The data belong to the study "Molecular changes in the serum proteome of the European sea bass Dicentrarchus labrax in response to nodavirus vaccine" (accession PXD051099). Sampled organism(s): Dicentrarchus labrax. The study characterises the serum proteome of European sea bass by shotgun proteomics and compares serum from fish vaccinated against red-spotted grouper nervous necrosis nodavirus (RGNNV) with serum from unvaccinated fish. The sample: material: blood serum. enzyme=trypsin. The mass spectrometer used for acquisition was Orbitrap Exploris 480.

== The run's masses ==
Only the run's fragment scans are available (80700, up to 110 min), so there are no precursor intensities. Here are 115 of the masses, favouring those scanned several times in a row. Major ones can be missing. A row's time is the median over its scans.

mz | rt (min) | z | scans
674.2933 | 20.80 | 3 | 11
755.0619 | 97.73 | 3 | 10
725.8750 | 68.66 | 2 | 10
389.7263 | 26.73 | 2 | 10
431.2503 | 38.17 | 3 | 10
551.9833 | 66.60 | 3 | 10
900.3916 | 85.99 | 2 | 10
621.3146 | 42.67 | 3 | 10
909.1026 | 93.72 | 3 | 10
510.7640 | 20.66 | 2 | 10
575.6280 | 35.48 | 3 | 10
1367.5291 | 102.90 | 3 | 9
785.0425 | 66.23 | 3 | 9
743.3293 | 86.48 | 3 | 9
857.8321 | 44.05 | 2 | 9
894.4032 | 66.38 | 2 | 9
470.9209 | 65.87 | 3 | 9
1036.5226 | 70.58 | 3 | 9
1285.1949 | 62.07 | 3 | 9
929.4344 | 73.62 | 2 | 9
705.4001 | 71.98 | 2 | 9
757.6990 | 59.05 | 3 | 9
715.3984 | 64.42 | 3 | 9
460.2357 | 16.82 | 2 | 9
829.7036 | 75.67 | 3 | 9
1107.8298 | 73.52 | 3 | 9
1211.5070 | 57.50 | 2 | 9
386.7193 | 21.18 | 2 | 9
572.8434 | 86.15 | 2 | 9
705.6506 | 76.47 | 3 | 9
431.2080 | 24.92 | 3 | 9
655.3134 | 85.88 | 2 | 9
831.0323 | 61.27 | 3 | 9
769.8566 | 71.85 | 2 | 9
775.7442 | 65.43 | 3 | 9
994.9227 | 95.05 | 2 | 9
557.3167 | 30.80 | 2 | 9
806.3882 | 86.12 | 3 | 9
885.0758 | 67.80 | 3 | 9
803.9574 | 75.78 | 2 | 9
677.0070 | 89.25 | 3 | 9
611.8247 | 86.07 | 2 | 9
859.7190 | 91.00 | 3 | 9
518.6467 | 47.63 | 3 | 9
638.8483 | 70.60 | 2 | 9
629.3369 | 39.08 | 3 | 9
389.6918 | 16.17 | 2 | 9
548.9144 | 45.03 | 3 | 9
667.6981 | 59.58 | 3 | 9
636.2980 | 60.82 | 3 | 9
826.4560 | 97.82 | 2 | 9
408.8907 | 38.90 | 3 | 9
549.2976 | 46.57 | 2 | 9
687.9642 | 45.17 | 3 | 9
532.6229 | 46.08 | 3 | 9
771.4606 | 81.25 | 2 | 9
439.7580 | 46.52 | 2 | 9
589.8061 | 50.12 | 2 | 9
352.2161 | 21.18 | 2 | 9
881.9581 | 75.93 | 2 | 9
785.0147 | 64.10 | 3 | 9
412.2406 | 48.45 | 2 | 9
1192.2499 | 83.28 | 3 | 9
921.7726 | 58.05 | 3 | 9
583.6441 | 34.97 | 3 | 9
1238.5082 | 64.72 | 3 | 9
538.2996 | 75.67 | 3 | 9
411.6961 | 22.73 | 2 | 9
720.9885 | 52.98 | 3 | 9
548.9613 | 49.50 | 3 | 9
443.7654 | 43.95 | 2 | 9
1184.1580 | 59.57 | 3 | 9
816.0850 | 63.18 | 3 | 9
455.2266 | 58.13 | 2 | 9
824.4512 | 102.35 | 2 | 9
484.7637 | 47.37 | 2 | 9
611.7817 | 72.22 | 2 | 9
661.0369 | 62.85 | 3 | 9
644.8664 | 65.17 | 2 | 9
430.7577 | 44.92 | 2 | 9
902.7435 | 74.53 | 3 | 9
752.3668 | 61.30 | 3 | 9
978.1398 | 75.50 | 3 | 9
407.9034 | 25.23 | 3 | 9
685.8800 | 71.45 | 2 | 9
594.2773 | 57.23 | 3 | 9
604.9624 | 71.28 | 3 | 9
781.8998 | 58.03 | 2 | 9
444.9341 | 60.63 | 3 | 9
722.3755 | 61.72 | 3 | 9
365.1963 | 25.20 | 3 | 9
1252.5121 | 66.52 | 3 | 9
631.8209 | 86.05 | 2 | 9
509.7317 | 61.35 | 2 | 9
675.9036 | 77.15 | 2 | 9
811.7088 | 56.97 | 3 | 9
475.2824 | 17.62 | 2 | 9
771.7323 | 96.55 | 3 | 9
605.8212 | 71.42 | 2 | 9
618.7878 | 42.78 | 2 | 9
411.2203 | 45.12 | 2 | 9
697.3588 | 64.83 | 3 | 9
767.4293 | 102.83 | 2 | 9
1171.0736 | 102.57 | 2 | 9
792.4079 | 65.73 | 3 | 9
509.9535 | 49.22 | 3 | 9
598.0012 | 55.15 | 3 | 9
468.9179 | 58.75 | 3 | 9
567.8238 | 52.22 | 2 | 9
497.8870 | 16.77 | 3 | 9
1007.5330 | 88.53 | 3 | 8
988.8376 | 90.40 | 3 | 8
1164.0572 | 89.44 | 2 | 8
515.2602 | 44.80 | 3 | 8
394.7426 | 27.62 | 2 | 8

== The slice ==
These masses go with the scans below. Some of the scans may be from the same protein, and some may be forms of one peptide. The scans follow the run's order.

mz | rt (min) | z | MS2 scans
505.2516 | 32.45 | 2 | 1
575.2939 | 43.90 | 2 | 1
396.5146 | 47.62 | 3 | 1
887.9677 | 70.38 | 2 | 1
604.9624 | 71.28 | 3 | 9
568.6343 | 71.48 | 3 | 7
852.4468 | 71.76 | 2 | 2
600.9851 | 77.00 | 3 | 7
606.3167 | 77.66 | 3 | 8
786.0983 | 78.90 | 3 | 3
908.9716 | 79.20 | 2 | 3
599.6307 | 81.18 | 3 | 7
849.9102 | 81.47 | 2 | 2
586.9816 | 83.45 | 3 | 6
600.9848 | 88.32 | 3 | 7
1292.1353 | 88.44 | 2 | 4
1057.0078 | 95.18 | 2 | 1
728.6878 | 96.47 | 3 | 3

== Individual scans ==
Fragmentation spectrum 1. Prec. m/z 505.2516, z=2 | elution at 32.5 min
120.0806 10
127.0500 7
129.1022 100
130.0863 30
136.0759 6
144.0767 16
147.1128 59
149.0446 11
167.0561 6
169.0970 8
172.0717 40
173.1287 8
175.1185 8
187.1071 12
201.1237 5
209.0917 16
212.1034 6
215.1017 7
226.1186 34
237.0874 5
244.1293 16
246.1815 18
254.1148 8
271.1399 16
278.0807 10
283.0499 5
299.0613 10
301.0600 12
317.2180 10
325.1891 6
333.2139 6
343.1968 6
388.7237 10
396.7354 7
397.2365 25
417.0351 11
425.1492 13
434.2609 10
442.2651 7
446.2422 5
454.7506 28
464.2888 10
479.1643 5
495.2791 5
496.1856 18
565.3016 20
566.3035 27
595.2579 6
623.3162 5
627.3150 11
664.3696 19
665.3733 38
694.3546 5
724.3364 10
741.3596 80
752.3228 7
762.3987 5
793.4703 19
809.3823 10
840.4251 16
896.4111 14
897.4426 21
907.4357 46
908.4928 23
Likeliest peptide: ISDATAEFR
Posterior probability: 85%
Close rivals: another sequence or form (15%)
From: Apolipoprotein A-I (LOC127362115, A0A8P4GDQ8)
Assignments: 120.08 is immonium F, 173.13 is a2, 175.12 is y1, 201.12 is b2, 623.32 is y5, 694.35 is y6, 809.38 is y7, 896.41 is y8

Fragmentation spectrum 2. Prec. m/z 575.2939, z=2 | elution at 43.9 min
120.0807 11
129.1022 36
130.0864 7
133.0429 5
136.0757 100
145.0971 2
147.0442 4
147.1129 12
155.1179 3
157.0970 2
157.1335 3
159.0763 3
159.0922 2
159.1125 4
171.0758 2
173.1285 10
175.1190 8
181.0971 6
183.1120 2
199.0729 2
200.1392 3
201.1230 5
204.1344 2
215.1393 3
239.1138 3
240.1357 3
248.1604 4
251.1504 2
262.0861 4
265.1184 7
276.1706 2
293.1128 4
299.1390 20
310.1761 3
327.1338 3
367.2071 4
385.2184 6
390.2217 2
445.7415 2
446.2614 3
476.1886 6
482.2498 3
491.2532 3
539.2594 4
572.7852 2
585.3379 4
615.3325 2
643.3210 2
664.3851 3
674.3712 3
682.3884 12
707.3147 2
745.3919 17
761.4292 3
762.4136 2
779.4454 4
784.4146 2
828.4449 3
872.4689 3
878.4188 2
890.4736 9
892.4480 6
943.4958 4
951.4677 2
Likeliest peptide: ASVM[Oxidation]ADIDALK
Posterior probability: 90%
From: Apolipoprotein A-I (LOC127362115, A0A8P4GDQ8)
Assignments: 129.10 is y1-H2O, 130.09 is y1-NH3, 147.11 is y1, 159.08 is b2, 240.14 is b3-H2O, 446.26 is y4, 674.37 is y6, 828.44 is y8-CH4SO, 892.45 is y8

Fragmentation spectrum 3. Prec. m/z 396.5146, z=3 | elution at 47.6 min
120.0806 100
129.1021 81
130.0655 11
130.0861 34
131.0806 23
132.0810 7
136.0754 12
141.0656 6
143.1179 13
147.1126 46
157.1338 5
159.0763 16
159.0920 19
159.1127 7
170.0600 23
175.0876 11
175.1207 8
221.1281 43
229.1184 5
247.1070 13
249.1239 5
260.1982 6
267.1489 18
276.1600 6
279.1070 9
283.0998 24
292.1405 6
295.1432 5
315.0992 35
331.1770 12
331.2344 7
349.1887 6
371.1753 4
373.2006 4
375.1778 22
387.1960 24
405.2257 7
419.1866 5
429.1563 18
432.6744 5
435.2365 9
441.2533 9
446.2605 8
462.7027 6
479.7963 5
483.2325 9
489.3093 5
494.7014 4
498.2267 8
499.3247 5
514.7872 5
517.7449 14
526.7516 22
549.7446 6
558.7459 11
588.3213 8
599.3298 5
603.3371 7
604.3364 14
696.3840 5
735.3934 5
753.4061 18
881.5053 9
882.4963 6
Compared with scan 2, the neutral mass is about 37.95 Da heavier. The peaks in common include scan 2's b2, y1 and y4.
Likeliest peptide: ASVM[Oxidation]ADIDALK plus a calcium ion in place of two protons (+37.947 Da), site not determined
Posterior probability: 90%
From: Apolipoprotein A-I (LOC127362115, A0A8P4GDQ8)
Assignments: 129.10 is y1-H2O, 130.09 is y1-NH3, 131.08 is a2, 141.07 is b2-H2O, 147.11 is y1, 159.08 is b2, 260.20 is y2, 331.23 is y3, 446.26 is y4, 526.75 is y10-CH4SO²⁺, 549.74 is y10-H2O²⁺, 558.75 is y10²⁺

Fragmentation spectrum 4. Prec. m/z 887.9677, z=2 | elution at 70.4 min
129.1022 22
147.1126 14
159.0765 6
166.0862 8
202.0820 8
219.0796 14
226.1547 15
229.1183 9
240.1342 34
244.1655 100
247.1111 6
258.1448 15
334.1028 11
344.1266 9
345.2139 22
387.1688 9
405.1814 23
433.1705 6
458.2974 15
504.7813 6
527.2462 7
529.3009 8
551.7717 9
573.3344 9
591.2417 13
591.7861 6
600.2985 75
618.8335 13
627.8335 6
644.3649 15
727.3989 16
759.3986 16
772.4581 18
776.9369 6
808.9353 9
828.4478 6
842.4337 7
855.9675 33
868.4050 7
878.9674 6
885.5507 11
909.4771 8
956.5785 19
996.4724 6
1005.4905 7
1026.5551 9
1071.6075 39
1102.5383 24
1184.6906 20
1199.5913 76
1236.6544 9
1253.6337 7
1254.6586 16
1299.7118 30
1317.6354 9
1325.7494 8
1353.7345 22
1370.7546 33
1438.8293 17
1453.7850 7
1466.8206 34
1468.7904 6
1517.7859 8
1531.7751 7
Against scan 2, this peptide measures about 625.35 Da heavier. The peaks in common include that scan's b2 and y1. Moved by the same mass: scan 2's y4 to 1071.61 (y10 here), y6 to 1299.71 (y12 here), y8 to 1517.79 (y14 here).
Likeliest peptide: ASVM[Oxidation]ADIDALKADITPK
Posterior probability: 99%
From: Apolipoprotein A-I (LOC127362115, A0A8P4GDQ8)
Assignments: 129.10 is y1-H2O, 147.11 is y1, 159.08 is b2, 219.08 is int. M[Oxidation]A, 226.15 is y2-H2O, 229.12 is int. DI, 240.13 is b3-H2O, 244.17 is y2, 247.11 is int. VM[Oxidation], 258.14 is b3, 345.21 is y3, 387.17 is b4-H2O, 405.18 is b4, 458.30 is y4, 527.25 is b6-CH4SO, 591.24 is b6, 644.36 is y6, 727.40 is y14-CH4SO²⁺, 759.40 is y14²⁺, 772.46 is y7, 776.94 is y15-CH4SO²⁺, 808.94 is y15²⁺, 855.97 is precursor-CH4SO²⁺, 878.97 is precursor-H2O²⁺, 885.55 is y8, 956.58 is y9, 1071.61 is y10, 1184.69 is y11, 1253.63 is b13-CH4SO, 1299.71 is y12, 1317.64 is b13, 1353.73 is y13-NH3, 1370.75 is y13, 1453.79 is y14-CH4SO, 1517.79 is y14, 1531.78 is b15

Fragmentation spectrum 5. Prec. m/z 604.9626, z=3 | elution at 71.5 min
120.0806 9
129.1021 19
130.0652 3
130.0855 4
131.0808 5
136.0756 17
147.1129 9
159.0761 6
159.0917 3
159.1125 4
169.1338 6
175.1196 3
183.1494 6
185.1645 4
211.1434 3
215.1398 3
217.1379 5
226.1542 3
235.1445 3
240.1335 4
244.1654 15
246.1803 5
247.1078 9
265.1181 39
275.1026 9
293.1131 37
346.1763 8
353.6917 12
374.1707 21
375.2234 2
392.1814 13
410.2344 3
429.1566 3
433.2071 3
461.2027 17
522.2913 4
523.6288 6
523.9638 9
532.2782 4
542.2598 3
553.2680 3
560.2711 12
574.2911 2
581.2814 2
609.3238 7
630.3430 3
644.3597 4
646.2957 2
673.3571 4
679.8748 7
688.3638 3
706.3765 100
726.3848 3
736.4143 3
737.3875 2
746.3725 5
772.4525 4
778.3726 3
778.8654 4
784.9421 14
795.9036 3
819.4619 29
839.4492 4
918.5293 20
Likeliest peptide: ASVM[Oxidation]ADIDALKADITPK with a calcium ion in place of two protons (+37.947 Da); the site is not settled
Posterior probability: 40%
Close rivals: another sequence or form (60%)
From: Apolipoprotein A-I (LOC127362115, A0A8P4GDQ8), if the peptide is right
Assignments: 129.10 is y1-H2O, 130.09 is y1-NH3, 131.08 is a2, 147.11 is y1, 159.08 is b2, 226.15 is y2-H2O, 240.13 is b3-H2O, 244.17 is y2, 581.28 is y16³⁺, 644.36 is y6, 746.37 is y14-CH4SO²⁺, 772.45 is y7, 778.37 is y14²⁺

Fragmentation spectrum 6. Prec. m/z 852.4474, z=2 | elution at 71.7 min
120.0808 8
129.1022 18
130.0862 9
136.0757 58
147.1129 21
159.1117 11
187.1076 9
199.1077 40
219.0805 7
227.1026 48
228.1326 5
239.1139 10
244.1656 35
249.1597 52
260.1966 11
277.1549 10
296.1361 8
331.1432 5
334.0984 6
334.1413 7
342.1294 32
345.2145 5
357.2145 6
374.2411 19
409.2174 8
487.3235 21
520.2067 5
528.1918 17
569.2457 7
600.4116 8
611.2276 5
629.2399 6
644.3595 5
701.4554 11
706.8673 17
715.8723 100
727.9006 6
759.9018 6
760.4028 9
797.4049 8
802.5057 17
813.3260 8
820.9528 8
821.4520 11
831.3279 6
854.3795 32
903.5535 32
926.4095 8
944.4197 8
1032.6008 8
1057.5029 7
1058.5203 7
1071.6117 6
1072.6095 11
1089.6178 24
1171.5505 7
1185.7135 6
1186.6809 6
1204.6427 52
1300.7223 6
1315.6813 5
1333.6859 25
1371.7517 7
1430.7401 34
Against scan 4, the neutral mass is about 71.04 Da lighter. The peaks in common include scan 4's y1, y2, y3, y6 and y10. Shifted by that mass: scan 4's b3 to 187.11 (b2 here), b4 to 334.14 (b3 here), b6 to 520.21 (b5 here).
Likeliest peptide: SVM[Oxidation]ADIDALKADITPK
Posterior probability: 85%
Close rivals: another sequence or form (15%)
From: Apolipoprotein A-I (LOC127362115, A0A8P4GDQ8)
Assignments: 129.10 is y1-H2O, 130.09 is y1-NH3, 147.11 is y1, 159.11 is a2, 187.11 is b2, 244.17 is y2, 334.14 is b3, 345.21 is y3, 520.21 is b5, 644.36 is y6, 1071.61 is y10

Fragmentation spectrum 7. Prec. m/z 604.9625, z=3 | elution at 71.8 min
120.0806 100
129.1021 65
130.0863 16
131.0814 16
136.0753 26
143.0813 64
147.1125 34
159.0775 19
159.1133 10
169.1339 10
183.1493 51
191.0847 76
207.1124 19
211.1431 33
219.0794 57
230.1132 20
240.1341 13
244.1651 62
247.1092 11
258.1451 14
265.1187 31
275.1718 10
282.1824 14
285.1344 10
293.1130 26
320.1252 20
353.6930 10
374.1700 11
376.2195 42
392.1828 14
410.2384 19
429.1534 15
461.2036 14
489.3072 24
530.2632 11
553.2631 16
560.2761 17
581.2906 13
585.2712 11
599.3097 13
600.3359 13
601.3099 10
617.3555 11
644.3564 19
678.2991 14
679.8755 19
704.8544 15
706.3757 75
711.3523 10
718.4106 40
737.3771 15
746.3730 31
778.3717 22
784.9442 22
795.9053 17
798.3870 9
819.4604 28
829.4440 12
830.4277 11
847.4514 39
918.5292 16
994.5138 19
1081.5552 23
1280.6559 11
Likeliest peptide: ASVM[Oxidation]ADIDALKADITPK with a calcium ion in place of two protons (+37.947 Da) (unlocalised)
Posterior probability: 40%
Close rivals: another sequence or form (60%)
From: Apolipoprotein A-I (LOC127362115, A0A8P4GDQ8), if the peptide is right
Assignments: 129.10 is y1-H2O, 130.09 is y1-NH3, 131.08 is a2, 147.11 is y1, 159.08 is b2, 240.13 is b3-H2O, 244.17 is y2, 258.15 is b3, 585.27 is b11²⁺, 644.36 is y6, 678.30 is b13²⁺, 704.85 is y13²⁺, 746.37 is y14-CH4SO²⁺, 778.37 is y14²⁺

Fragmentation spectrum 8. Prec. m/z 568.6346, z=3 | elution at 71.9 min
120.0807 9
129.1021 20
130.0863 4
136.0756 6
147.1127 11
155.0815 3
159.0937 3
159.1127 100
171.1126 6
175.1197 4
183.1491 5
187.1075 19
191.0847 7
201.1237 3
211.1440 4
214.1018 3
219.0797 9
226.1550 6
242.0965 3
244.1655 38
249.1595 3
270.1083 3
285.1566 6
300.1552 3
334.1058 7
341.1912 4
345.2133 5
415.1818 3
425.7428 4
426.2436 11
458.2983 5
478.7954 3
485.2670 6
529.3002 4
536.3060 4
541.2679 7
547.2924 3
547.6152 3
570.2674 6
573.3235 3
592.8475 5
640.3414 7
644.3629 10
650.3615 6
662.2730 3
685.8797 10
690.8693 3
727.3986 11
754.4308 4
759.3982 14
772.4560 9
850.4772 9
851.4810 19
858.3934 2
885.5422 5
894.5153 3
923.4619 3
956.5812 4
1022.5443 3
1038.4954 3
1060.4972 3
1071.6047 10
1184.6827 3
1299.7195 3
Same neutral mass as scan 6, at another charge and at about the same time. Recurring here: that scan's b2, y1, y2, y3, y6 and y10.
Likeliest peptide: SVM[Oxidation]ADIDALKADITPK
Posterior probability: 99%
From: Apolipoprotein A-I (LOC127362115, A0A8P4GDQ8)
Assignments: 129.10 is y1-H2O, 130.09 is y1-NH3, 147.11 is y1, 159.11 is a2, 187.11 is b2, 191.08 is int. M[Oxidation]A-CO, 219.08 is int. M[Oxidation]A, 226.16 is y2-H2O, 244.17 is y2, 300.16 is int. ADI, 334.11 is int. M[Oxidation]AD, 345.21 is y3, 415.18 is int. ADID, 458.30 is y4, 478.80 is y9²⁺, 536.31 is y10²⁺, 573.32 is y5, 592.85 is y11²⁺, 644.36 is y6, 650.36 is y12²⁺, 685.88 is y13²⁺, 727.40 is y14-CH4SO²⁺, 759.40 is y14²⁺, 772.46 is y7, 885.54 is y8, 956.58 is y9, 1071.60 is y10, 1184.68 is y11, 1299.72 is y12

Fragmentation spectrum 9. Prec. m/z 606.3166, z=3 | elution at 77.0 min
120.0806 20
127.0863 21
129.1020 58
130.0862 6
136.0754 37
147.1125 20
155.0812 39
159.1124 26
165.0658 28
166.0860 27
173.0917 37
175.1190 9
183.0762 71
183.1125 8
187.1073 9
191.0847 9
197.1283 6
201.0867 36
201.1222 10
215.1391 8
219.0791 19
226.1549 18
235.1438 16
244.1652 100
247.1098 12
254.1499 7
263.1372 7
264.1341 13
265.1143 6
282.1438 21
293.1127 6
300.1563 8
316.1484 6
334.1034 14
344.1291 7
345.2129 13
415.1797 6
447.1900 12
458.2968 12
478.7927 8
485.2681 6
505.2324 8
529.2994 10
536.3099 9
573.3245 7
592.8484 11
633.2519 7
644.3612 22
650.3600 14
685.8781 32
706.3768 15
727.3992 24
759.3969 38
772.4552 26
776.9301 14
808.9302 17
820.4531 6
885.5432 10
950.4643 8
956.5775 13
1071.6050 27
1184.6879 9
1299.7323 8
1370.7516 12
Compared with scan 4, the neutral mass is about 42.01 Da heavier. Shared peaks include that scan's y7, y8, y9, y10, y11, y13, y14²⁺ and y15²⁺. Moved by the same mass: scan 4's b2 to 201.09, b3 to 300.16, b4 to 447.19, b6 to 633.25.
Likeliest peptide: [Acetyl]-ASVM[Oxidation]ADIDALKADITPK
Posterior probability: 85%
Close rivals: another sequence or form (15%)
From: Apolipoprotein A-I (LOC127362115, A0A8P4GDQ8)
Assignments: 129.10 is y1-H2O, 130.09 is y1-NH3, 147.11 is y1, 159.11 is int. SV-CO, 173.09 is a2, 183.08 is b2-H2O, 187.11 is int. SV, 191.08 is int. M[Oxidation]A-CO, 197.13 is int. IT-H2O, 201.09 is b2, 215.14 is int. IT, 219.08 is int. M[Oxidation]A, 226.15 is y2-H2O, 244.17 is y2, 247.11 is int. VM[Oxidation], 282.14 is b3-H2O, 300.16 is b3, 345.21 is y3, 415.18 is int. ADID, 447.19 is b4, 458.30 is y4, 478.79 is y9²⁺, 536.31 is y10²⁺, 573.32 is y5, 592.85 is y11²⁺, 633.25 is b6, 644.36 is y6, 650.36 is y12²⁺, 685.88 is y13²⁺, 727.40 is y14-CH4SO²⁺, 759.40 is y14²⁺, 772.46 is y7, 776.93 is y15-CH4SO²⁺, 808.93 is y15²⁺, 885.54 is y8, 956.58 is y9, 1071.61 is y10, 1184.69 is y11, 1370.75 is y13

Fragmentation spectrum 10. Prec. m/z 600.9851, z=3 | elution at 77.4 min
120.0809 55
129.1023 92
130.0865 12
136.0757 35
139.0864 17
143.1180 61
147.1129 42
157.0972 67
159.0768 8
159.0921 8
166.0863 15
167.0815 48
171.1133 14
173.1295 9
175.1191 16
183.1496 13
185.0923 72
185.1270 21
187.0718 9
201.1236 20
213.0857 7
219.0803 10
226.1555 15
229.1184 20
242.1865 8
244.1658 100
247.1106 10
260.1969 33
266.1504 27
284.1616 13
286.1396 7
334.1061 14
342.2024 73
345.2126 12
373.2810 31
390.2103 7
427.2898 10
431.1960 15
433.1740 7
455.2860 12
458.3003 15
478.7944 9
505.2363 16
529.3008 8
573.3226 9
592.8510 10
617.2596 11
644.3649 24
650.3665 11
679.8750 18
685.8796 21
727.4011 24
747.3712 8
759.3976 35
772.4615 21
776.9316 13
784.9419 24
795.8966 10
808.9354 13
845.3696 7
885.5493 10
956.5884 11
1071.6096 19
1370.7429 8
Relative to scan 4, the neutral mass is about 26.01 Da heavier. Recurring here: that scan's y6, y7, y8, y9, y10, y13, y14²⁺ and y15²⁺. Shifted by that mass: scan 4's b2 to 185.09, b3 to 284.16, b4 to 431.20, b6 to 617.26.
Likeliest peptide: [Delta:H(2)C(2)]-ASVM[Oxidation]ADIDALKADITPK
Posterior probability: 90%
From: Apolipoprotein A-I (LOC127362115, A0A8P4GDQ8)
Assignments: 129.10 is y1-H2O, 130.09 is y1-NH3, 147.11 is y1, 157.10 is a2, 159.08 is int. AD-CO, 167.08 is b2-H2O, 185.09 is b2, 185.13 is int. AL, 187.07 is int. AD, 201.12 is int. DI-CO, 219.08 is int. M[Oxidation]A, 226.16 is y2-H2O, 229.12 is int. DI, 242.19 is int. LK, 244.17 is y2, 247.11 is int. VM[Oxidation], 266.15 is b3-H2O, 284.16 is b3, 334.11 is int. M[Oxidation]AD, 345.21 is y3, 431.20 is b4, 433.17 is int. VM[Oxidation]AD, 458.30 is y4, 478.79 is y9²⁺, 573.32 is y5, 592.85 is y11²⁺, 617.26 is b6, 644.36 is y6, 650.37 is y12²⁺, 685.88 is y13²⁺, 727.40 is y14-CH4SO²⁺, 759.40 is y14²⁺, 772.46 is y7, 776.93 is y15-CH4SO²⁺, 808.94 is y15²⁺, 845.37 is b8, 885.55 is y8, 956.59 is y9, 1071.61 is y10, 1370.74 is y13

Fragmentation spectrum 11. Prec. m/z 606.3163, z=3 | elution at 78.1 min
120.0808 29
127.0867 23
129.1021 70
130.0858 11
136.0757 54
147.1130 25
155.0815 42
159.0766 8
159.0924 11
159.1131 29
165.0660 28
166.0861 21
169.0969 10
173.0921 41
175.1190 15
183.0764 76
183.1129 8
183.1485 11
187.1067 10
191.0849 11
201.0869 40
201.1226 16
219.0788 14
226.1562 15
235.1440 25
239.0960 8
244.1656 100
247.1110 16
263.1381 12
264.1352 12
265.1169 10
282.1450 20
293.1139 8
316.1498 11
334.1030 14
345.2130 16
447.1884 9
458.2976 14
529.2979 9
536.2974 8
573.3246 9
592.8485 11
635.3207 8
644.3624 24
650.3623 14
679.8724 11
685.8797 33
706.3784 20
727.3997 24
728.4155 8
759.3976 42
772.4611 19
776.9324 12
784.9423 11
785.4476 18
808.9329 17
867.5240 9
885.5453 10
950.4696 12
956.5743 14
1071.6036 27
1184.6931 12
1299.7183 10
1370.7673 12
The same precursor as scan 9. Shared peaks include scan 9's y9, y10, y11, y11²⁺, y12²⁺, y13²⁺, y14²⁺ and y15²⁺.
Likeliest peptide: [Acetyl]-ASVM[Oxidation]ADIDALKADITPK
Posterior probability: 85%
Close rivals: another sequence or form (15%)
From: Apolipoprotein A-I (LOC127362115, A0A8P4GDQ8)
Assignments: 129.10 is y1-H2O, 130.09 is y1-NH3, 147.11 is y1, 159.11 is int. SV-CO, 169.10 is int. SV-H2O, 173.09 is a2, 183.08 is b2-H2O, 187.11 is int. SV, 191.08 is int. M[Oxidation]A-CO, 201.09 is b2, 219.08 is int. M[Oxidation]A, 226.16 is y2-H2O, 244.17 is y2, 247.11 is int. VM[Oxidation], 282.15 is b3-H2O, 345.21 is y3, 447.19 is b4, 458.30 is y4, 573.32 is y5, 592.85 is y11²⁺, 644.36 is y6, 650.36 is y12²⁺, 685.88 is y13²⁺, 727.40 is y14-CH4SO²⁺, 759.40 is y14²⁺, 772.46 is y7, 776.93 is y15-CH4SO²⁺, 808.93 is y15²⁺, 867.52 is y8-H2O, 885.55 is y8, 956.57 is y9, 1071.60 is y10, 1184.69 is y11, 1299.72 is y12

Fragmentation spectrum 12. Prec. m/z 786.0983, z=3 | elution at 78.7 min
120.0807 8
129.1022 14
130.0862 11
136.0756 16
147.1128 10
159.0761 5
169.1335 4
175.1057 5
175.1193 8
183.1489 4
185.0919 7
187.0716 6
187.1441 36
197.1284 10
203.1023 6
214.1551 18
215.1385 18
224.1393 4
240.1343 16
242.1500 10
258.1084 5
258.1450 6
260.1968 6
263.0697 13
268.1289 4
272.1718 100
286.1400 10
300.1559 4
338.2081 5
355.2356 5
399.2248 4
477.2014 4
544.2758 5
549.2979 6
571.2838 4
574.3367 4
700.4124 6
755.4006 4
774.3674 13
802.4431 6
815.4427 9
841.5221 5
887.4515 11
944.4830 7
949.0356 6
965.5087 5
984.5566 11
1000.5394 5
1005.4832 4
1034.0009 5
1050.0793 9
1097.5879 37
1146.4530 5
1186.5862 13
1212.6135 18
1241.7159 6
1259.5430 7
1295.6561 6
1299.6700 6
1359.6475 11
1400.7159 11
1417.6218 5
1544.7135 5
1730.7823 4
Compared with scan 4, this peptide measures about 581.35 Da heavier. The peaks in common include that scan's b2, b3 and y1. Moved by the same mass, divided by the ion's charge: scan 4's y14²⁺ to 1050.08 (y19²⁺ here).
Likeliest peptide: ASVMADIDALKADITPKQVELK
Posterior probability: 90%
From: Apolipoprotein A-I (LOC127362115, A0A8P4GDQ8)
Assignments: 129.10 is y1-H2O, 130.09 is y1-NH3, 147.11 is y1, 159.08 is b2, 240.13 is b3-H2O, 258.15 is b3, 260.20 is y2, 841.52 is y7, 949.04 is y17²⁺, 984.56 is y18²⁺, 1050.08 is y19²⁺, 1241.72 is y11

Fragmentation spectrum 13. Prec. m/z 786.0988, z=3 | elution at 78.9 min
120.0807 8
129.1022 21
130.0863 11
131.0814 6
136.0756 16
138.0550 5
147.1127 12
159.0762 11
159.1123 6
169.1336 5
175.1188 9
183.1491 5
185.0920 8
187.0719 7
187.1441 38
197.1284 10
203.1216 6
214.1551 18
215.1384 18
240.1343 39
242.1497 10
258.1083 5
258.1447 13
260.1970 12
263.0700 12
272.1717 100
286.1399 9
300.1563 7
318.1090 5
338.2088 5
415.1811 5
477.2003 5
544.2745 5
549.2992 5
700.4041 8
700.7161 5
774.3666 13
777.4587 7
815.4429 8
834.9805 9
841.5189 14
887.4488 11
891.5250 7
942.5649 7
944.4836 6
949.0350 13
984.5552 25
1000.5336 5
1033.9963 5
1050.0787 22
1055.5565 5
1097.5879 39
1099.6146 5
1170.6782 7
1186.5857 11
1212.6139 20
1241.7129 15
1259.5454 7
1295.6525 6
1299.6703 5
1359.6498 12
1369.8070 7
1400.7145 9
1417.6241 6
Same precursor as scan 12 and at about the same time. Recurring here: scan 12's b3, y1, y2, y7, y11, y17²⁺, y18²⁺ and y19²⁺.
Likeliest peptide: ASVMADIDALKADITPKQVELK
Posterior probability: 99%
From: Apolipoprotein A-I (LOC127362115, A0A8P4GDQ8)
Assignments: 129.10 is y1-H2O, 130.09 is y1-NH3, 131.08 is a2, 147.11 is y1, 159.08 is b2, 240.13 is b3-H2O, 258.14 is b3, 260.20 is y2, 300.16 is int. ADI, 415.18 is int. ADID, 777.46 is y14²⁺, 834.98 is y15²⁺, 841.52 is y7, 891.53 is y16²⁺, 942.56 is y8, 949.04 is y17²⁺, 984.56 is y18²⁺, 1050.08 is y19²⁺, 1099.61 is y20²⁺, 1170.68 is y10, 1241.71 is y11, 1369.81 is y12

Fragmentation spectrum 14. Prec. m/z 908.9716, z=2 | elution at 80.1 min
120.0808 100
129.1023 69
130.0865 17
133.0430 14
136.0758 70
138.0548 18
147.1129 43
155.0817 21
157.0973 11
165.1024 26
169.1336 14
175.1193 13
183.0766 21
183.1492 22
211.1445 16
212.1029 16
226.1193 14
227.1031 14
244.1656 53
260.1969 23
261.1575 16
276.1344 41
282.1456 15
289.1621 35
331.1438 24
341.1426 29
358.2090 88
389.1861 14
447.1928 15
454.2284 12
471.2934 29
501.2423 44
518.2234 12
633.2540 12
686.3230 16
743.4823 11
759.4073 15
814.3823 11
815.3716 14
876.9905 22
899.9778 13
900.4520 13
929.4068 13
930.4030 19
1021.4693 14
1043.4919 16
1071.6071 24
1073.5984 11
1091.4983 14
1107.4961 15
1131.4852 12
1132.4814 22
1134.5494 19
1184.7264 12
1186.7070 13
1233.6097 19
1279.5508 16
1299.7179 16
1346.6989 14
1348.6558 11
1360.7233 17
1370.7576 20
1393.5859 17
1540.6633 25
Likeliest peptide: [Acetyl]-ASVM[Oxidation]ADIDALKADITPK
Posterior probability: 40%
Close rivals: another sequence or form (60%)
From: Apolipoprotein A-I (LOC127362115, A0A8P4GDQ8), if the peptide is right
Assignments: 129.10 is y1-H2O, 130.09 is y1-NH3, 147.11 is y1, 183.08 is b2-H2O, 244.17 is y2, 282.15 is b3-H2O, 447.19 is b4, 454.23 is b5-CH4SO, 518.22 is b5, 633.25 is b6, 759.41 is y14²⁺, 899.98 is precursor-H2O²⁺, 900.45 is precursor-NH3²⁺, 1071.61 is y10, 1299.72 is y12, 1370.76 is y13

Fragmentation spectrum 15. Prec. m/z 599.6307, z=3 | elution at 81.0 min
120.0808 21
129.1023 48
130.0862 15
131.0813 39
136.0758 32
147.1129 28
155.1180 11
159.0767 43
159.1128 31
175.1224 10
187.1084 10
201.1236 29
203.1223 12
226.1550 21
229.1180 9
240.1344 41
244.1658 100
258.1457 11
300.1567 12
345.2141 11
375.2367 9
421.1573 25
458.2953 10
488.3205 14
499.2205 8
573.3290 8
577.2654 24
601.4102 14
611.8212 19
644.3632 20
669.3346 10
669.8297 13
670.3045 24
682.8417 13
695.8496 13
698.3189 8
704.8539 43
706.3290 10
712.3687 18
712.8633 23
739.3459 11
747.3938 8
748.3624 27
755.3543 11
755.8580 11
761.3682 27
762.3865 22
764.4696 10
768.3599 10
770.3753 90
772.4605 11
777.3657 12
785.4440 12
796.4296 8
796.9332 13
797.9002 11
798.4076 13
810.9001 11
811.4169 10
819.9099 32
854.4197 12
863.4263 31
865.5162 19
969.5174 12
Against scan 4, this peptide measures about 21.95 Da heavier. Recurring here: that scan's b2, b3, y1, y2, y3, y4, y6 and y7. Moved by the same mass, divided by the ion's charge: scan 4's y14²⁺ to 770.38, y15²⁺ to 819.91.
Likeliest peptide: ASVMADIDALKADITPK with a calcium ion in place of two protons (+37.947 Da); the site is not settled
Posterior probability: 90%
From: Apolipoprotein A-I (LOC127362115, A0A8P4GDQ8)
Assignments: 129.10 is y1-H2O, 130.09 is y1-NH3, 131.08 is a2, 147.11 is y1, 159.08 is b2, 159.11 is int. SV-CO, 187.11 is int. SV, 201.12 is int. DI-CO, 226.16 is y2-H2O, 229.12 is int. DI, 240.13 is b3-H2O, 244.17 is y2, 258.15 is b3, 300.16 is int. ADI, 345.21 is y3, 458.30 is y4, 573.33 is y5, 577.27 is b11²⁺, 611.82 is y11²⁺, 644.36 is y6, 669.33 is y12²⁺, 670.30 is b13²⁺, 695.85 is y13-H2O²⁺, 704.85 is y13²⁺, 761.37 is y14-H2O²⁺, 768.36 is b15-H2O²⁺, 770.38 is y14²⁺, 772.46 is y7, 777.37 is b15²⁺, 810.90 is y15-H2O²⁺, 819.91 is y15²⁺, 854.42 is y16-H2O²⁺, 863.43 is y16²⁺

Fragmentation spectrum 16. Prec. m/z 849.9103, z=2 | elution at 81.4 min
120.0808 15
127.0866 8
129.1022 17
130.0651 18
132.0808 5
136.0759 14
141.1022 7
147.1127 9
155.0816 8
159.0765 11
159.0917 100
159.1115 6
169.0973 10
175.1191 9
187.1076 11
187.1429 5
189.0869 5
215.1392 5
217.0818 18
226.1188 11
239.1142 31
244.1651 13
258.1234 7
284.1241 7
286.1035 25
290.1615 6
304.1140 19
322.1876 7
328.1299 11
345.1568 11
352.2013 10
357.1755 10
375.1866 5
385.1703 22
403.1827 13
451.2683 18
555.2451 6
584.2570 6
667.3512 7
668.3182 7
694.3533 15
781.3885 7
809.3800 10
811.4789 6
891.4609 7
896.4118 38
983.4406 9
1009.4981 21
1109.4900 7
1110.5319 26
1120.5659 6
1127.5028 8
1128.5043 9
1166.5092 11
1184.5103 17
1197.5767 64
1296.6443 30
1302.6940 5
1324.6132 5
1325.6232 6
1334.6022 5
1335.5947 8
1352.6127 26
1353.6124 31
Against scan 1, this peptide measures about 689.32 Da heavier. Recurring here: that scan's y1, y6, y7 and y8.
Likeliest peptide: TDSVVSTISDATAEFR
Posterior probability: 99%
From: Apolipoprotein A-I (LOC127362115, A0A8P4GDQ8)
Assignments: 120.08 is immonium F, 175.12 is y1, 189.09 is a2, 217.08 is b2, 286.10 is b3-H2O, 304.11 is b3, 322.19 is y2, 375.19 is a4, 385.17 is b4-H2O, 403.18 is b4, 694.35 is y6, 809.38 is y7, 896.41 is y8, 1009.50 is y9, 1197.58 is y11, 1296.64 is y12

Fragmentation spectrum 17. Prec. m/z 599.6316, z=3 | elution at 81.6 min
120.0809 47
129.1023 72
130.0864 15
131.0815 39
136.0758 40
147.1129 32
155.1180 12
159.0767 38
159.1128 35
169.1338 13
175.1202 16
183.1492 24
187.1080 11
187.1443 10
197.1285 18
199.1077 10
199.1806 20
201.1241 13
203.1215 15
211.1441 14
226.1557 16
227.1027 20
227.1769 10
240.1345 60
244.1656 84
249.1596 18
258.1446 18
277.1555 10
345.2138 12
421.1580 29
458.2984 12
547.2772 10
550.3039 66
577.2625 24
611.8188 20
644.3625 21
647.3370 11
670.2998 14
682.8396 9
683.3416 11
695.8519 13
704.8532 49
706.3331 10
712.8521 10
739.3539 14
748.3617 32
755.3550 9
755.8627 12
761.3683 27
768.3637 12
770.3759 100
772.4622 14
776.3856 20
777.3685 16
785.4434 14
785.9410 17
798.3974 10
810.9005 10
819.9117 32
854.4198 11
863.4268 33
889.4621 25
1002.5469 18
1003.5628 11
Same precursor as scan 15. Shared peaks include that scan's y4, y6, y7, y11²⁺, y13²⁺, y14²⁺, y15²⁺ and y16²⁺.
Likeliest peptide: ASVMADIDALKADITPK plus a calcium ion in place of two protons (+37.947 Da), site not determined
Posterior probability: 90%
From: Apolipoprotein A-I (LOC127362115, A0A8P4GDQ8)
Assignments: 129.10 is y1-H2O, 130.09 is y1-NH3, 131.08 is a2, 147.11 is y1, 159.08 is b2, 159.11 is int. SV-CO, 187.11 is int. SV, 199.11 is int. TP, 226.16 is y2-H2O, 240.13 is b3-H2O, 244.17 is y2, 258.14 is b3, 345.21 is y3, 458.30 is y4, 577.26 is b11²⁺, 611.82 is y11²⁺, 644.36 is y6, 670.30 is b13²⁺, 695.85 is y13-H2O²⁺, 704.85 is y13²⁺, 761.37 is y14-H2O²⁺, 768.36 is b15-H2O²⁺, 770.38 is y14²⁺, 772.46 is y7, 777.37 is b15²⁺, 810.90 is y15-H2O²⁺, 819.91 is y15²⁺, 854.42 is y16-H2O²⁺, 863.43 is y16²⁺

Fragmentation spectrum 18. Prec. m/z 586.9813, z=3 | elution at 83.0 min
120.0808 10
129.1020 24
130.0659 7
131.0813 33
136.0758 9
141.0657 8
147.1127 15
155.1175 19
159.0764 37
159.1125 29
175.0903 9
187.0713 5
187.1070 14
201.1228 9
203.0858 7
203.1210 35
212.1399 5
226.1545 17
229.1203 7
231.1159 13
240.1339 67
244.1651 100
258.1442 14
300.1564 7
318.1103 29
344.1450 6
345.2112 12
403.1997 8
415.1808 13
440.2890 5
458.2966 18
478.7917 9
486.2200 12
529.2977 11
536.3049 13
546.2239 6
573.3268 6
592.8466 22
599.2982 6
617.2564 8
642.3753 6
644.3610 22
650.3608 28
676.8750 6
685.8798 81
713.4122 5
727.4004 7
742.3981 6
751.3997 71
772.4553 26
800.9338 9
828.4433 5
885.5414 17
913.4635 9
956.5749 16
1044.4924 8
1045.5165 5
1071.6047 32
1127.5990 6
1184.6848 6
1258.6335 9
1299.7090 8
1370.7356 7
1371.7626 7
Relative to scan 4, the neutral mass is about 16.00 Da lighter. The peaks in common include scan 4's y4, y6, y7, y8, y9, y10, y11 and y12. Shifted by that mass, divided by the ion's charge: scan 4's y14²⁺ to 751.40, y15²⁺ to 800.93.
Likeliest peptide: ASVMADIDALKADITPK
Posterior probability: 99%
From: Apolipoprotein A-I (LOC127362115, A0A8P4GDQ8)
Assignments: 129.10 is y1-H2O, 131.08 is a2, 141.07 is b2-H2O, 147.11 is y1, 159.08 is b2, 159.11 is int. SV-CO, 175.09 is int. MA-CO, 187.07 is int. AD, 187.11 is int. SV, 201.12 is int. DI-CO, 203.09 is int. MA, 203.12 is int. VM-CO, 226.15 is y2-H2O, 229.12 is int. DI, 231.12 is int. VM, 240.13 is b3-H2O, 244.17 is y2, 258.14 is b3, 300.16 is int. ADI, 318.11 is int. MAD, 344.15 is int. DID, 345.21 is y3, 415.18 is int. ADID, 440.29 is y4-H2O, 458.30 is y4, 478.79 is y9²⁺, 536.30 is y10²⁺, 573.33 is y5, 592.85 is y11²⁺, 644.36 is y6, 650.36 is y12²⁺, 676.88 is y13-H2O²⁺, 685.88 is y13²⁺, 742.40 is y14-H2O²⁺, 751.40 is y14²⁺, 772.46 is y7, 800.93 is y15²⁺, 885.54 is y8, 956.57 is y9, 1071.60 is y10, 1184.68 is y11, 1299.71 is y12

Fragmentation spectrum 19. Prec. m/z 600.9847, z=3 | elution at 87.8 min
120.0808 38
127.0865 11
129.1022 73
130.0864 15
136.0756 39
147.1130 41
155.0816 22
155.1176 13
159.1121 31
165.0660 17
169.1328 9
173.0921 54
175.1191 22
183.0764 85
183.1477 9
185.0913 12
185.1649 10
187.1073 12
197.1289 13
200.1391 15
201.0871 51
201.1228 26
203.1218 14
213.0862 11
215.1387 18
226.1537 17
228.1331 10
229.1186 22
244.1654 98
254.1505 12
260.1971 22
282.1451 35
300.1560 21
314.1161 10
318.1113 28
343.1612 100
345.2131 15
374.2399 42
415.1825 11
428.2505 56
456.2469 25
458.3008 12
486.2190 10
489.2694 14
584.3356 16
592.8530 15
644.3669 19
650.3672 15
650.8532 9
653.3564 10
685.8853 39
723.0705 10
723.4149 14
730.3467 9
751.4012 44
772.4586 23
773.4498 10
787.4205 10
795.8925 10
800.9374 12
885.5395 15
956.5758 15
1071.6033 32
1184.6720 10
Compared with scan 11, this peptide measures about 15.99 Da lighter. Shared peaks include that scan's y7, y8, y9, y10, y11, y11²⁺, y12²⁺ and y13²⁺. Moved by the same mass, divided by the ion's charge: that scan's y14²⁺ to 751.40, y15²⁺ to 800.94.
Likeliest peptide: [Acetyl]-ASVMADIDALKADITPK
Posterior probability: 85%
Close rivals: another sequence or form (15%)
From: Apolipoprotein A-I (LOC127362115, A0A8P4GDQ8)
Assignments: 129.10 is y1-H2O, 130.09 is y1-NH3, 147.11 is y1, 159.11 is int. SV-CO, 173.09 is a2, 183.08 is b2-H2O, 187.11 is int. SV, 197.13 is int. IT-H2O, 200.14 is int. KA, 201.09 is b2, 201.12 is int. DI-CO, 215.14 is int. IT, 226.15 is y2-H2O, 229.12 is int. DI, 244.17 is y2, 282.15 is b3-H2O, 300.16 is b3, 318.11 is int. MAD, 345.21 is y3, 415.18 is int. ADID, 428.25 is int. DALK, 458.30 is y4, 584.34 is y11-NH3²⁺, 592.85 is y11²⁺, 644.37 is y6, 650.37 is y12²⁺, 685.89 is y13²⁺, 730.35 is b7, 751.40 is y14²⁺, 772.46 is y7, 800.94 is y15²⁺, 885.54 is y8, 956.58 is y9, 1071.60 is y10, 1184.67 is y11

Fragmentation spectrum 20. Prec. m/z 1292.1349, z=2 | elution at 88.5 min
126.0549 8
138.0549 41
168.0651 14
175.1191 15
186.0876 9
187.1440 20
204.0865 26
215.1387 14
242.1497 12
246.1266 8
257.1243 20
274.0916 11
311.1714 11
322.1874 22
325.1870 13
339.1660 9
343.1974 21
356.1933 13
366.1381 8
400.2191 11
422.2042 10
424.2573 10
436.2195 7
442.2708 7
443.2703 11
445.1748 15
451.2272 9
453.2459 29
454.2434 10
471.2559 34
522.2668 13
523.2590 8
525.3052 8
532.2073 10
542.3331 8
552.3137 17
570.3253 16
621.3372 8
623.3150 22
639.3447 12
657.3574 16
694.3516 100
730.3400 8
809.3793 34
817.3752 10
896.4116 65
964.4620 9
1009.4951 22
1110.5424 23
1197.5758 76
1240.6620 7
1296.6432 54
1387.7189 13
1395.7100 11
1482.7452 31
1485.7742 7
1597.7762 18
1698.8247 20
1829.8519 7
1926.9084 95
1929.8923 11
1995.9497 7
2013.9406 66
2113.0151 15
Relative to scan 16, this peptide measures about 884.45 Da heavier. The peaks in common include scan 16's y1, y2, y6, y7, y8, y9, y11 and y12.
Likeliest peptide: TLQGAVSPMTDSVVSTISDATAEFR
Posterior probability: 99%
From: Apolipoprotein A-I (LOC127362115, A0A8P4GDQ8)
Assignments: 175.12 is y1, 186.09 is int. QG, 187.14 is a2, 215.14 is b2, 242.15 is int. LQ, 257.12 is int. QGA, 322.19 is y2, 325.19 is b3-H2O, 343.20 is b3, 356.19 is int. QGAV, 400.22 is b4, 445.17 is int. PMTD, 451.23 is y3, 453.25 is b5-H2O, 471.26 is b5, 522.27 is y4, 532.21 is int. PMTDS, 542.33 is a6, 552.31 is b6-H2O, 570.33 is b6, 623.32 is y5, 639.34 is b7-H2O, 657.36 is b7, 694.35 is y6, 809.38 is y7, 896.41 is y8, 1009.50 is y9, 1110.54 is y10, 1197.58 is y11, 1296.64 is y12, 1395.71 is y13, 1482.75 is y14, 1597.78 is y15, 1698.82 is y16, 1829.85 is y17, 1926.91 is y18, 1995.95 is y19-H2O, 2013.94 is y19, 2113.02 is y20

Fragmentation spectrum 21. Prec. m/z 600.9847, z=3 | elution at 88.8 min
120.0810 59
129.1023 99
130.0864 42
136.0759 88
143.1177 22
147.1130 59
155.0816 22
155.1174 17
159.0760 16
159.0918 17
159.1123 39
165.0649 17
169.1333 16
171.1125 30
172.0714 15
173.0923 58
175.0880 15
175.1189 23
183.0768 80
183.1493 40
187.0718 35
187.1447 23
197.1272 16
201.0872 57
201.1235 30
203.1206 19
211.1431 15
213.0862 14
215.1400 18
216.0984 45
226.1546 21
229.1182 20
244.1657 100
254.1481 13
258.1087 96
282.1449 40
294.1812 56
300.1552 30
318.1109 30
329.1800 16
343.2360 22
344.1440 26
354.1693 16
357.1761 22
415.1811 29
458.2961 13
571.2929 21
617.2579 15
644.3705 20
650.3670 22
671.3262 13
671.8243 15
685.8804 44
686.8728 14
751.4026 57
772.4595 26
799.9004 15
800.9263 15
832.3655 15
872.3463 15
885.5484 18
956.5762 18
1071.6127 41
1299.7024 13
The same precursor as scan 19. Recurring here: scan 19's y7, y8, y9, y10, y12²⁺, y13²⁺, y14²⁺ and y15²⁺.
Likeliest peptide: [Acetyl]-ASVMADIDALKADITPK
Posterior probability: 85%
Close rivals: another sequence or form (15%)
From: Apolipoprotein A-I (LOC127362115, A0A8P4GDQ8)
Assignments: 129.10 is y1-H2O, 130.09 is y1-NH3, 147.11 is y1, 173.09 is a2, 183.08 is b2-H2O, 201.09 is b2, 226.15 is y2-H2O, 244.17 is y2, 282.14 is b3-H2O, 300.16 is b3, 318.11 is int. MAD, 344.14 is int. DID, 415.18 is int. ADID, 458.30 is y4, 617.26 is b6, 644.37 is y6, 650.37 is y12²⁺, 685.88 is y13²⁺, 751.40 is y14²⁺, 772.46 is y7, 800.93 is y15²⁺, 885.55 is y8, 956.58 is y9, 1071.61 is y10, 1299.70 is y12

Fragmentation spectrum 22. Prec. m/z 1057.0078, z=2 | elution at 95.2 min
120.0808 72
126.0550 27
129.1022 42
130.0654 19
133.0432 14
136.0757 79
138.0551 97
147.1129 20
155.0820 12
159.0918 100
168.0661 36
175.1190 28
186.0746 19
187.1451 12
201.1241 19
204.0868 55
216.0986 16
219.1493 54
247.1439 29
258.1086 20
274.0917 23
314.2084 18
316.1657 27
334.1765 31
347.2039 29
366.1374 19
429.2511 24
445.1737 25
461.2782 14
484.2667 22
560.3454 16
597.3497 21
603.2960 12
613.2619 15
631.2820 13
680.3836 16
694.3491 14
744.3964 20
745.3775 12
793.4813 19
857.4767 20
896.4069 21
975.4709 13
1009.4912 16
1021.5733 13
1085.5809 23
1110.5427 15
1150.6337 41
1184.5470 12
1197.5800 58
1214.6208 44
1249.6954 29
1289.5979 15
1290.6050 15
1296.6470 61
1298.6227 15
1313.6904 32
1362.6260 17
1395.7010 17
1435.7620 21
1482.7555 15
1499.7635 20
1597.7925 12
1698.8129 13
Compared with scan 16, this peptide measures about 414.19 Da heavier. Recurring here: that scan's y1, y6, y8, y9, y11 and y12. Moved by the same mass: scan 16's b2 to 631.28 (b6 here).
Likeliest peptide: VSPMTDSVVSTISDATAEFR
Posterior probability: 99%
From: Apolipoprotein A-I (LOC127362115, A0A8P4GDQ8)
Assignments: 120.08 is immonium F, 175.12 is y1, 445.17 is int. PMTD, 613.26 is b6-H2O, 631.28 is b6, 694.35 is y6, 896.41 is y8, 1009.49 is y9, 1110.54 is y10, 1197.58 is y11, 1296.65 is y12, 1395.70 is y13, 1482.76 is y14, 1597.79 is y15, 1698.81 is y16

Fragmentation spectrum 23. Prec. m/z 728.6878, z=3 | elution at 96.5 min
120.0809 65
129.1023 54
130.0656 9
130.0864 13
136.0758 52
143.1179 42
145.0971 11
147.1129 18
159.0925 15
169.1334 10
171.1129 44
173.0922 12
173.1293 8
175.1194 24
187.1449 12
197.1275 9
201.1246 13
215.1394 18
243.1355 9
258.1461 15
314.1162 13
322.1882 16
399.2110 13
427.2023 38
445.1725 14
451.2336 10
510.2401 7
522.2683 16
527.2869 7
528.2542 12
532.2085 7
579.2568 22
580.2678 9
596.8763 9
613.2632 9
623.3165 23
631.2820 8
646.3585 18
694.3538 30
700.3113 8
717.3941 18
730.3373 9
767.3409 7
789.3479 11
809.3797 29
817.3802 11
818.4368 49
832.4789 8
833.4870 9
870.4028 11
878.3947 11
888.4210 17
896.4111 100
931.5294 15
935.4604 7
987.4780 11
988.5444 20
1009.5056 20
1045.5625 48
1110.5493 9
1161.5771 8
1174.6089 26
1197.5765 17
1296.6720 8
Relative to scan 22, the neutral mass is about 71.04 Da heavier. Recurring here: scan 22's y1, y6, y8, y9, y10 and y11.
Likeliest peptide: AVSPMTDSVVSTISDATAEFR
Posterior probability: 99%
From: Apolipoprotein A-I (LOC127362115, A0A8P4GDQ8)
Assignments: 120.08 is immonium F, 143.12 is a2, 145.10 is int. AT-CO, 171.11 is b2, 173.09 is int. AT, 173.13 is int. IS-CO, 175.12 is y1, 187.14 is int. TI-CO, 197.13 is int. TI-H2O, 201.12 is int. IS, 215.14 is int. TI, 258.15 is b3, 322.19 is y2, 451.23 is y3, 522.27 is y4, 532.21 is int. PMTDS, 623.32 is y5, 631.28 is int. PMTDSV, 694.35 is y6, 789.35 is b8, 809.38 is y7, 870.40 is b9-H2O, 878.39 is y8-H2O, 888.42 is b9, 896.41 is y8, 987.48 is b10, 1009.51 is y9, 1110.55 is y10, 1197.58 is y11

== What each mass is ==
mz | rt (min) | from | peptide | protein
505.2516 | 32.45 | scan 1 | ISDATAEFR | Apolipoprotein A-I (A0A8P4GDQ8)
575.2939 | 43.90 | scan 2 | ASVM[Oxidation]ADIDALK | Apolipoprotein A-I (A0A8P4GDQ8)
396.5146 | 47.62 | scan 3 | ASVM[Oxidation]ADIDALK, carrying a calcium ion in place of two protons (+37.947 Da) at an undetermined site | Apolipoprotein A-I (A0A8P4GDQ8)
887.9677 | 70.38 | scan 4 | ASVM[Oxidation]ADIDALKADITPK | Apolipoprotein A-I (A0A8P4GDQ8)
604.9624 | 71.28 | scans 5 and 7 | ASVM[Oxidation]ADIDALKADITPK, carrying a calcium ion in place of two protons (+37.947 Da) at an undetermined site (only a guess) | Apolipoprotein A-I (A0A8P4GDQ8), if the peptide is right
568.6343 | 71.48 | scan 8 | SVM[Oxidation]ADIDALKADITPK | Apolipoprotein A-I (A0A8P4GDQ8)
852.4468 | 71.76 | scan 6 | SVM[Oxidation]ADIDALKADITPK | Apolipoprotein A-I (A0A8P4GDQ8)
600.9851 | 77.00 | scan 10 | [Delta:H(2)C(2)]-ASVM[Oxidation]ADIDALKADITPK | Apolipoprotein A-I (A0A8P4GDQ8)
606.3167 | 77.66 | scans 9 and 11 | [Acetyl]-ASVM[Oxidation]ADIDALKADITPK | Apolipoprotein A-I (A0A8P4GDQ8)
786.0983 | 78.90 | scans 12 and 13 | ASVMADIDALKADITPKQVELK | Apolipoprotein A-I (A0A8P4GDQ8)
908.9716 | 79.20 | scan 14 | [Acetyl]-ASVM[Oxidation]ADIDALKADITPK (only a guess) | Apolipoprotein A-I (A0A8P4GDQ8), if the peptide is right
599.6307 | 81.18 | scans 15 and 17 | ASVMADIDALKADITPK + a calcium ion in place of two protons (+37.947 Da) (site open) | Apolipoprotein A-I (A0A8P4GDQ8)
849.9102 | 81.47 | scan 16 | TDSVVSTISDATAEFR | Apolipoprotein A-I (A0A8P4GDQ8)
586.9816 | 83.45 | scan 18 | ASVMADIDALKADITPK | Apolipoprotein A-I (A0A8P4GDQ8)
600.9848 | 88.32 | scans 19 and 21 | [Acetyl]-ASVMADIDALKADITPK | Apolipoprotein A-I (A0A8P4GDQ8)
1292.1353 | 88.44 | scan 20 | TLQGAVSPMTDSVVSTISDATAEFR | Apolipoprotein A-I (A0A8P4GDQ8)
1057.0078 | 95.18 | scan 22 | VSPMTDSVVSTISDATAEFR | Apolipoprotein A-I (A0A8P4GDQ8)
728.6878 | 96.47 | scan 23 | AVSPMTDSVVSTISDATAEFR | Apolipoprotein A-I (A0A8P4GDQ8)

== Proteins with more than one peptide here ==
- Scans 1, 2, 3, 4, 6, 8, 9, 10, 11, 12, 13, 15, 16, 17, 18, 19, 20, 21, 22 and 23: 9 peptides of Apolipoprotein A-I (LOC127362115, A0A8P4GDQ8). These scans cover residues 79-125 of its 263 residues. Scans 5, 7 and 14 may belong here too.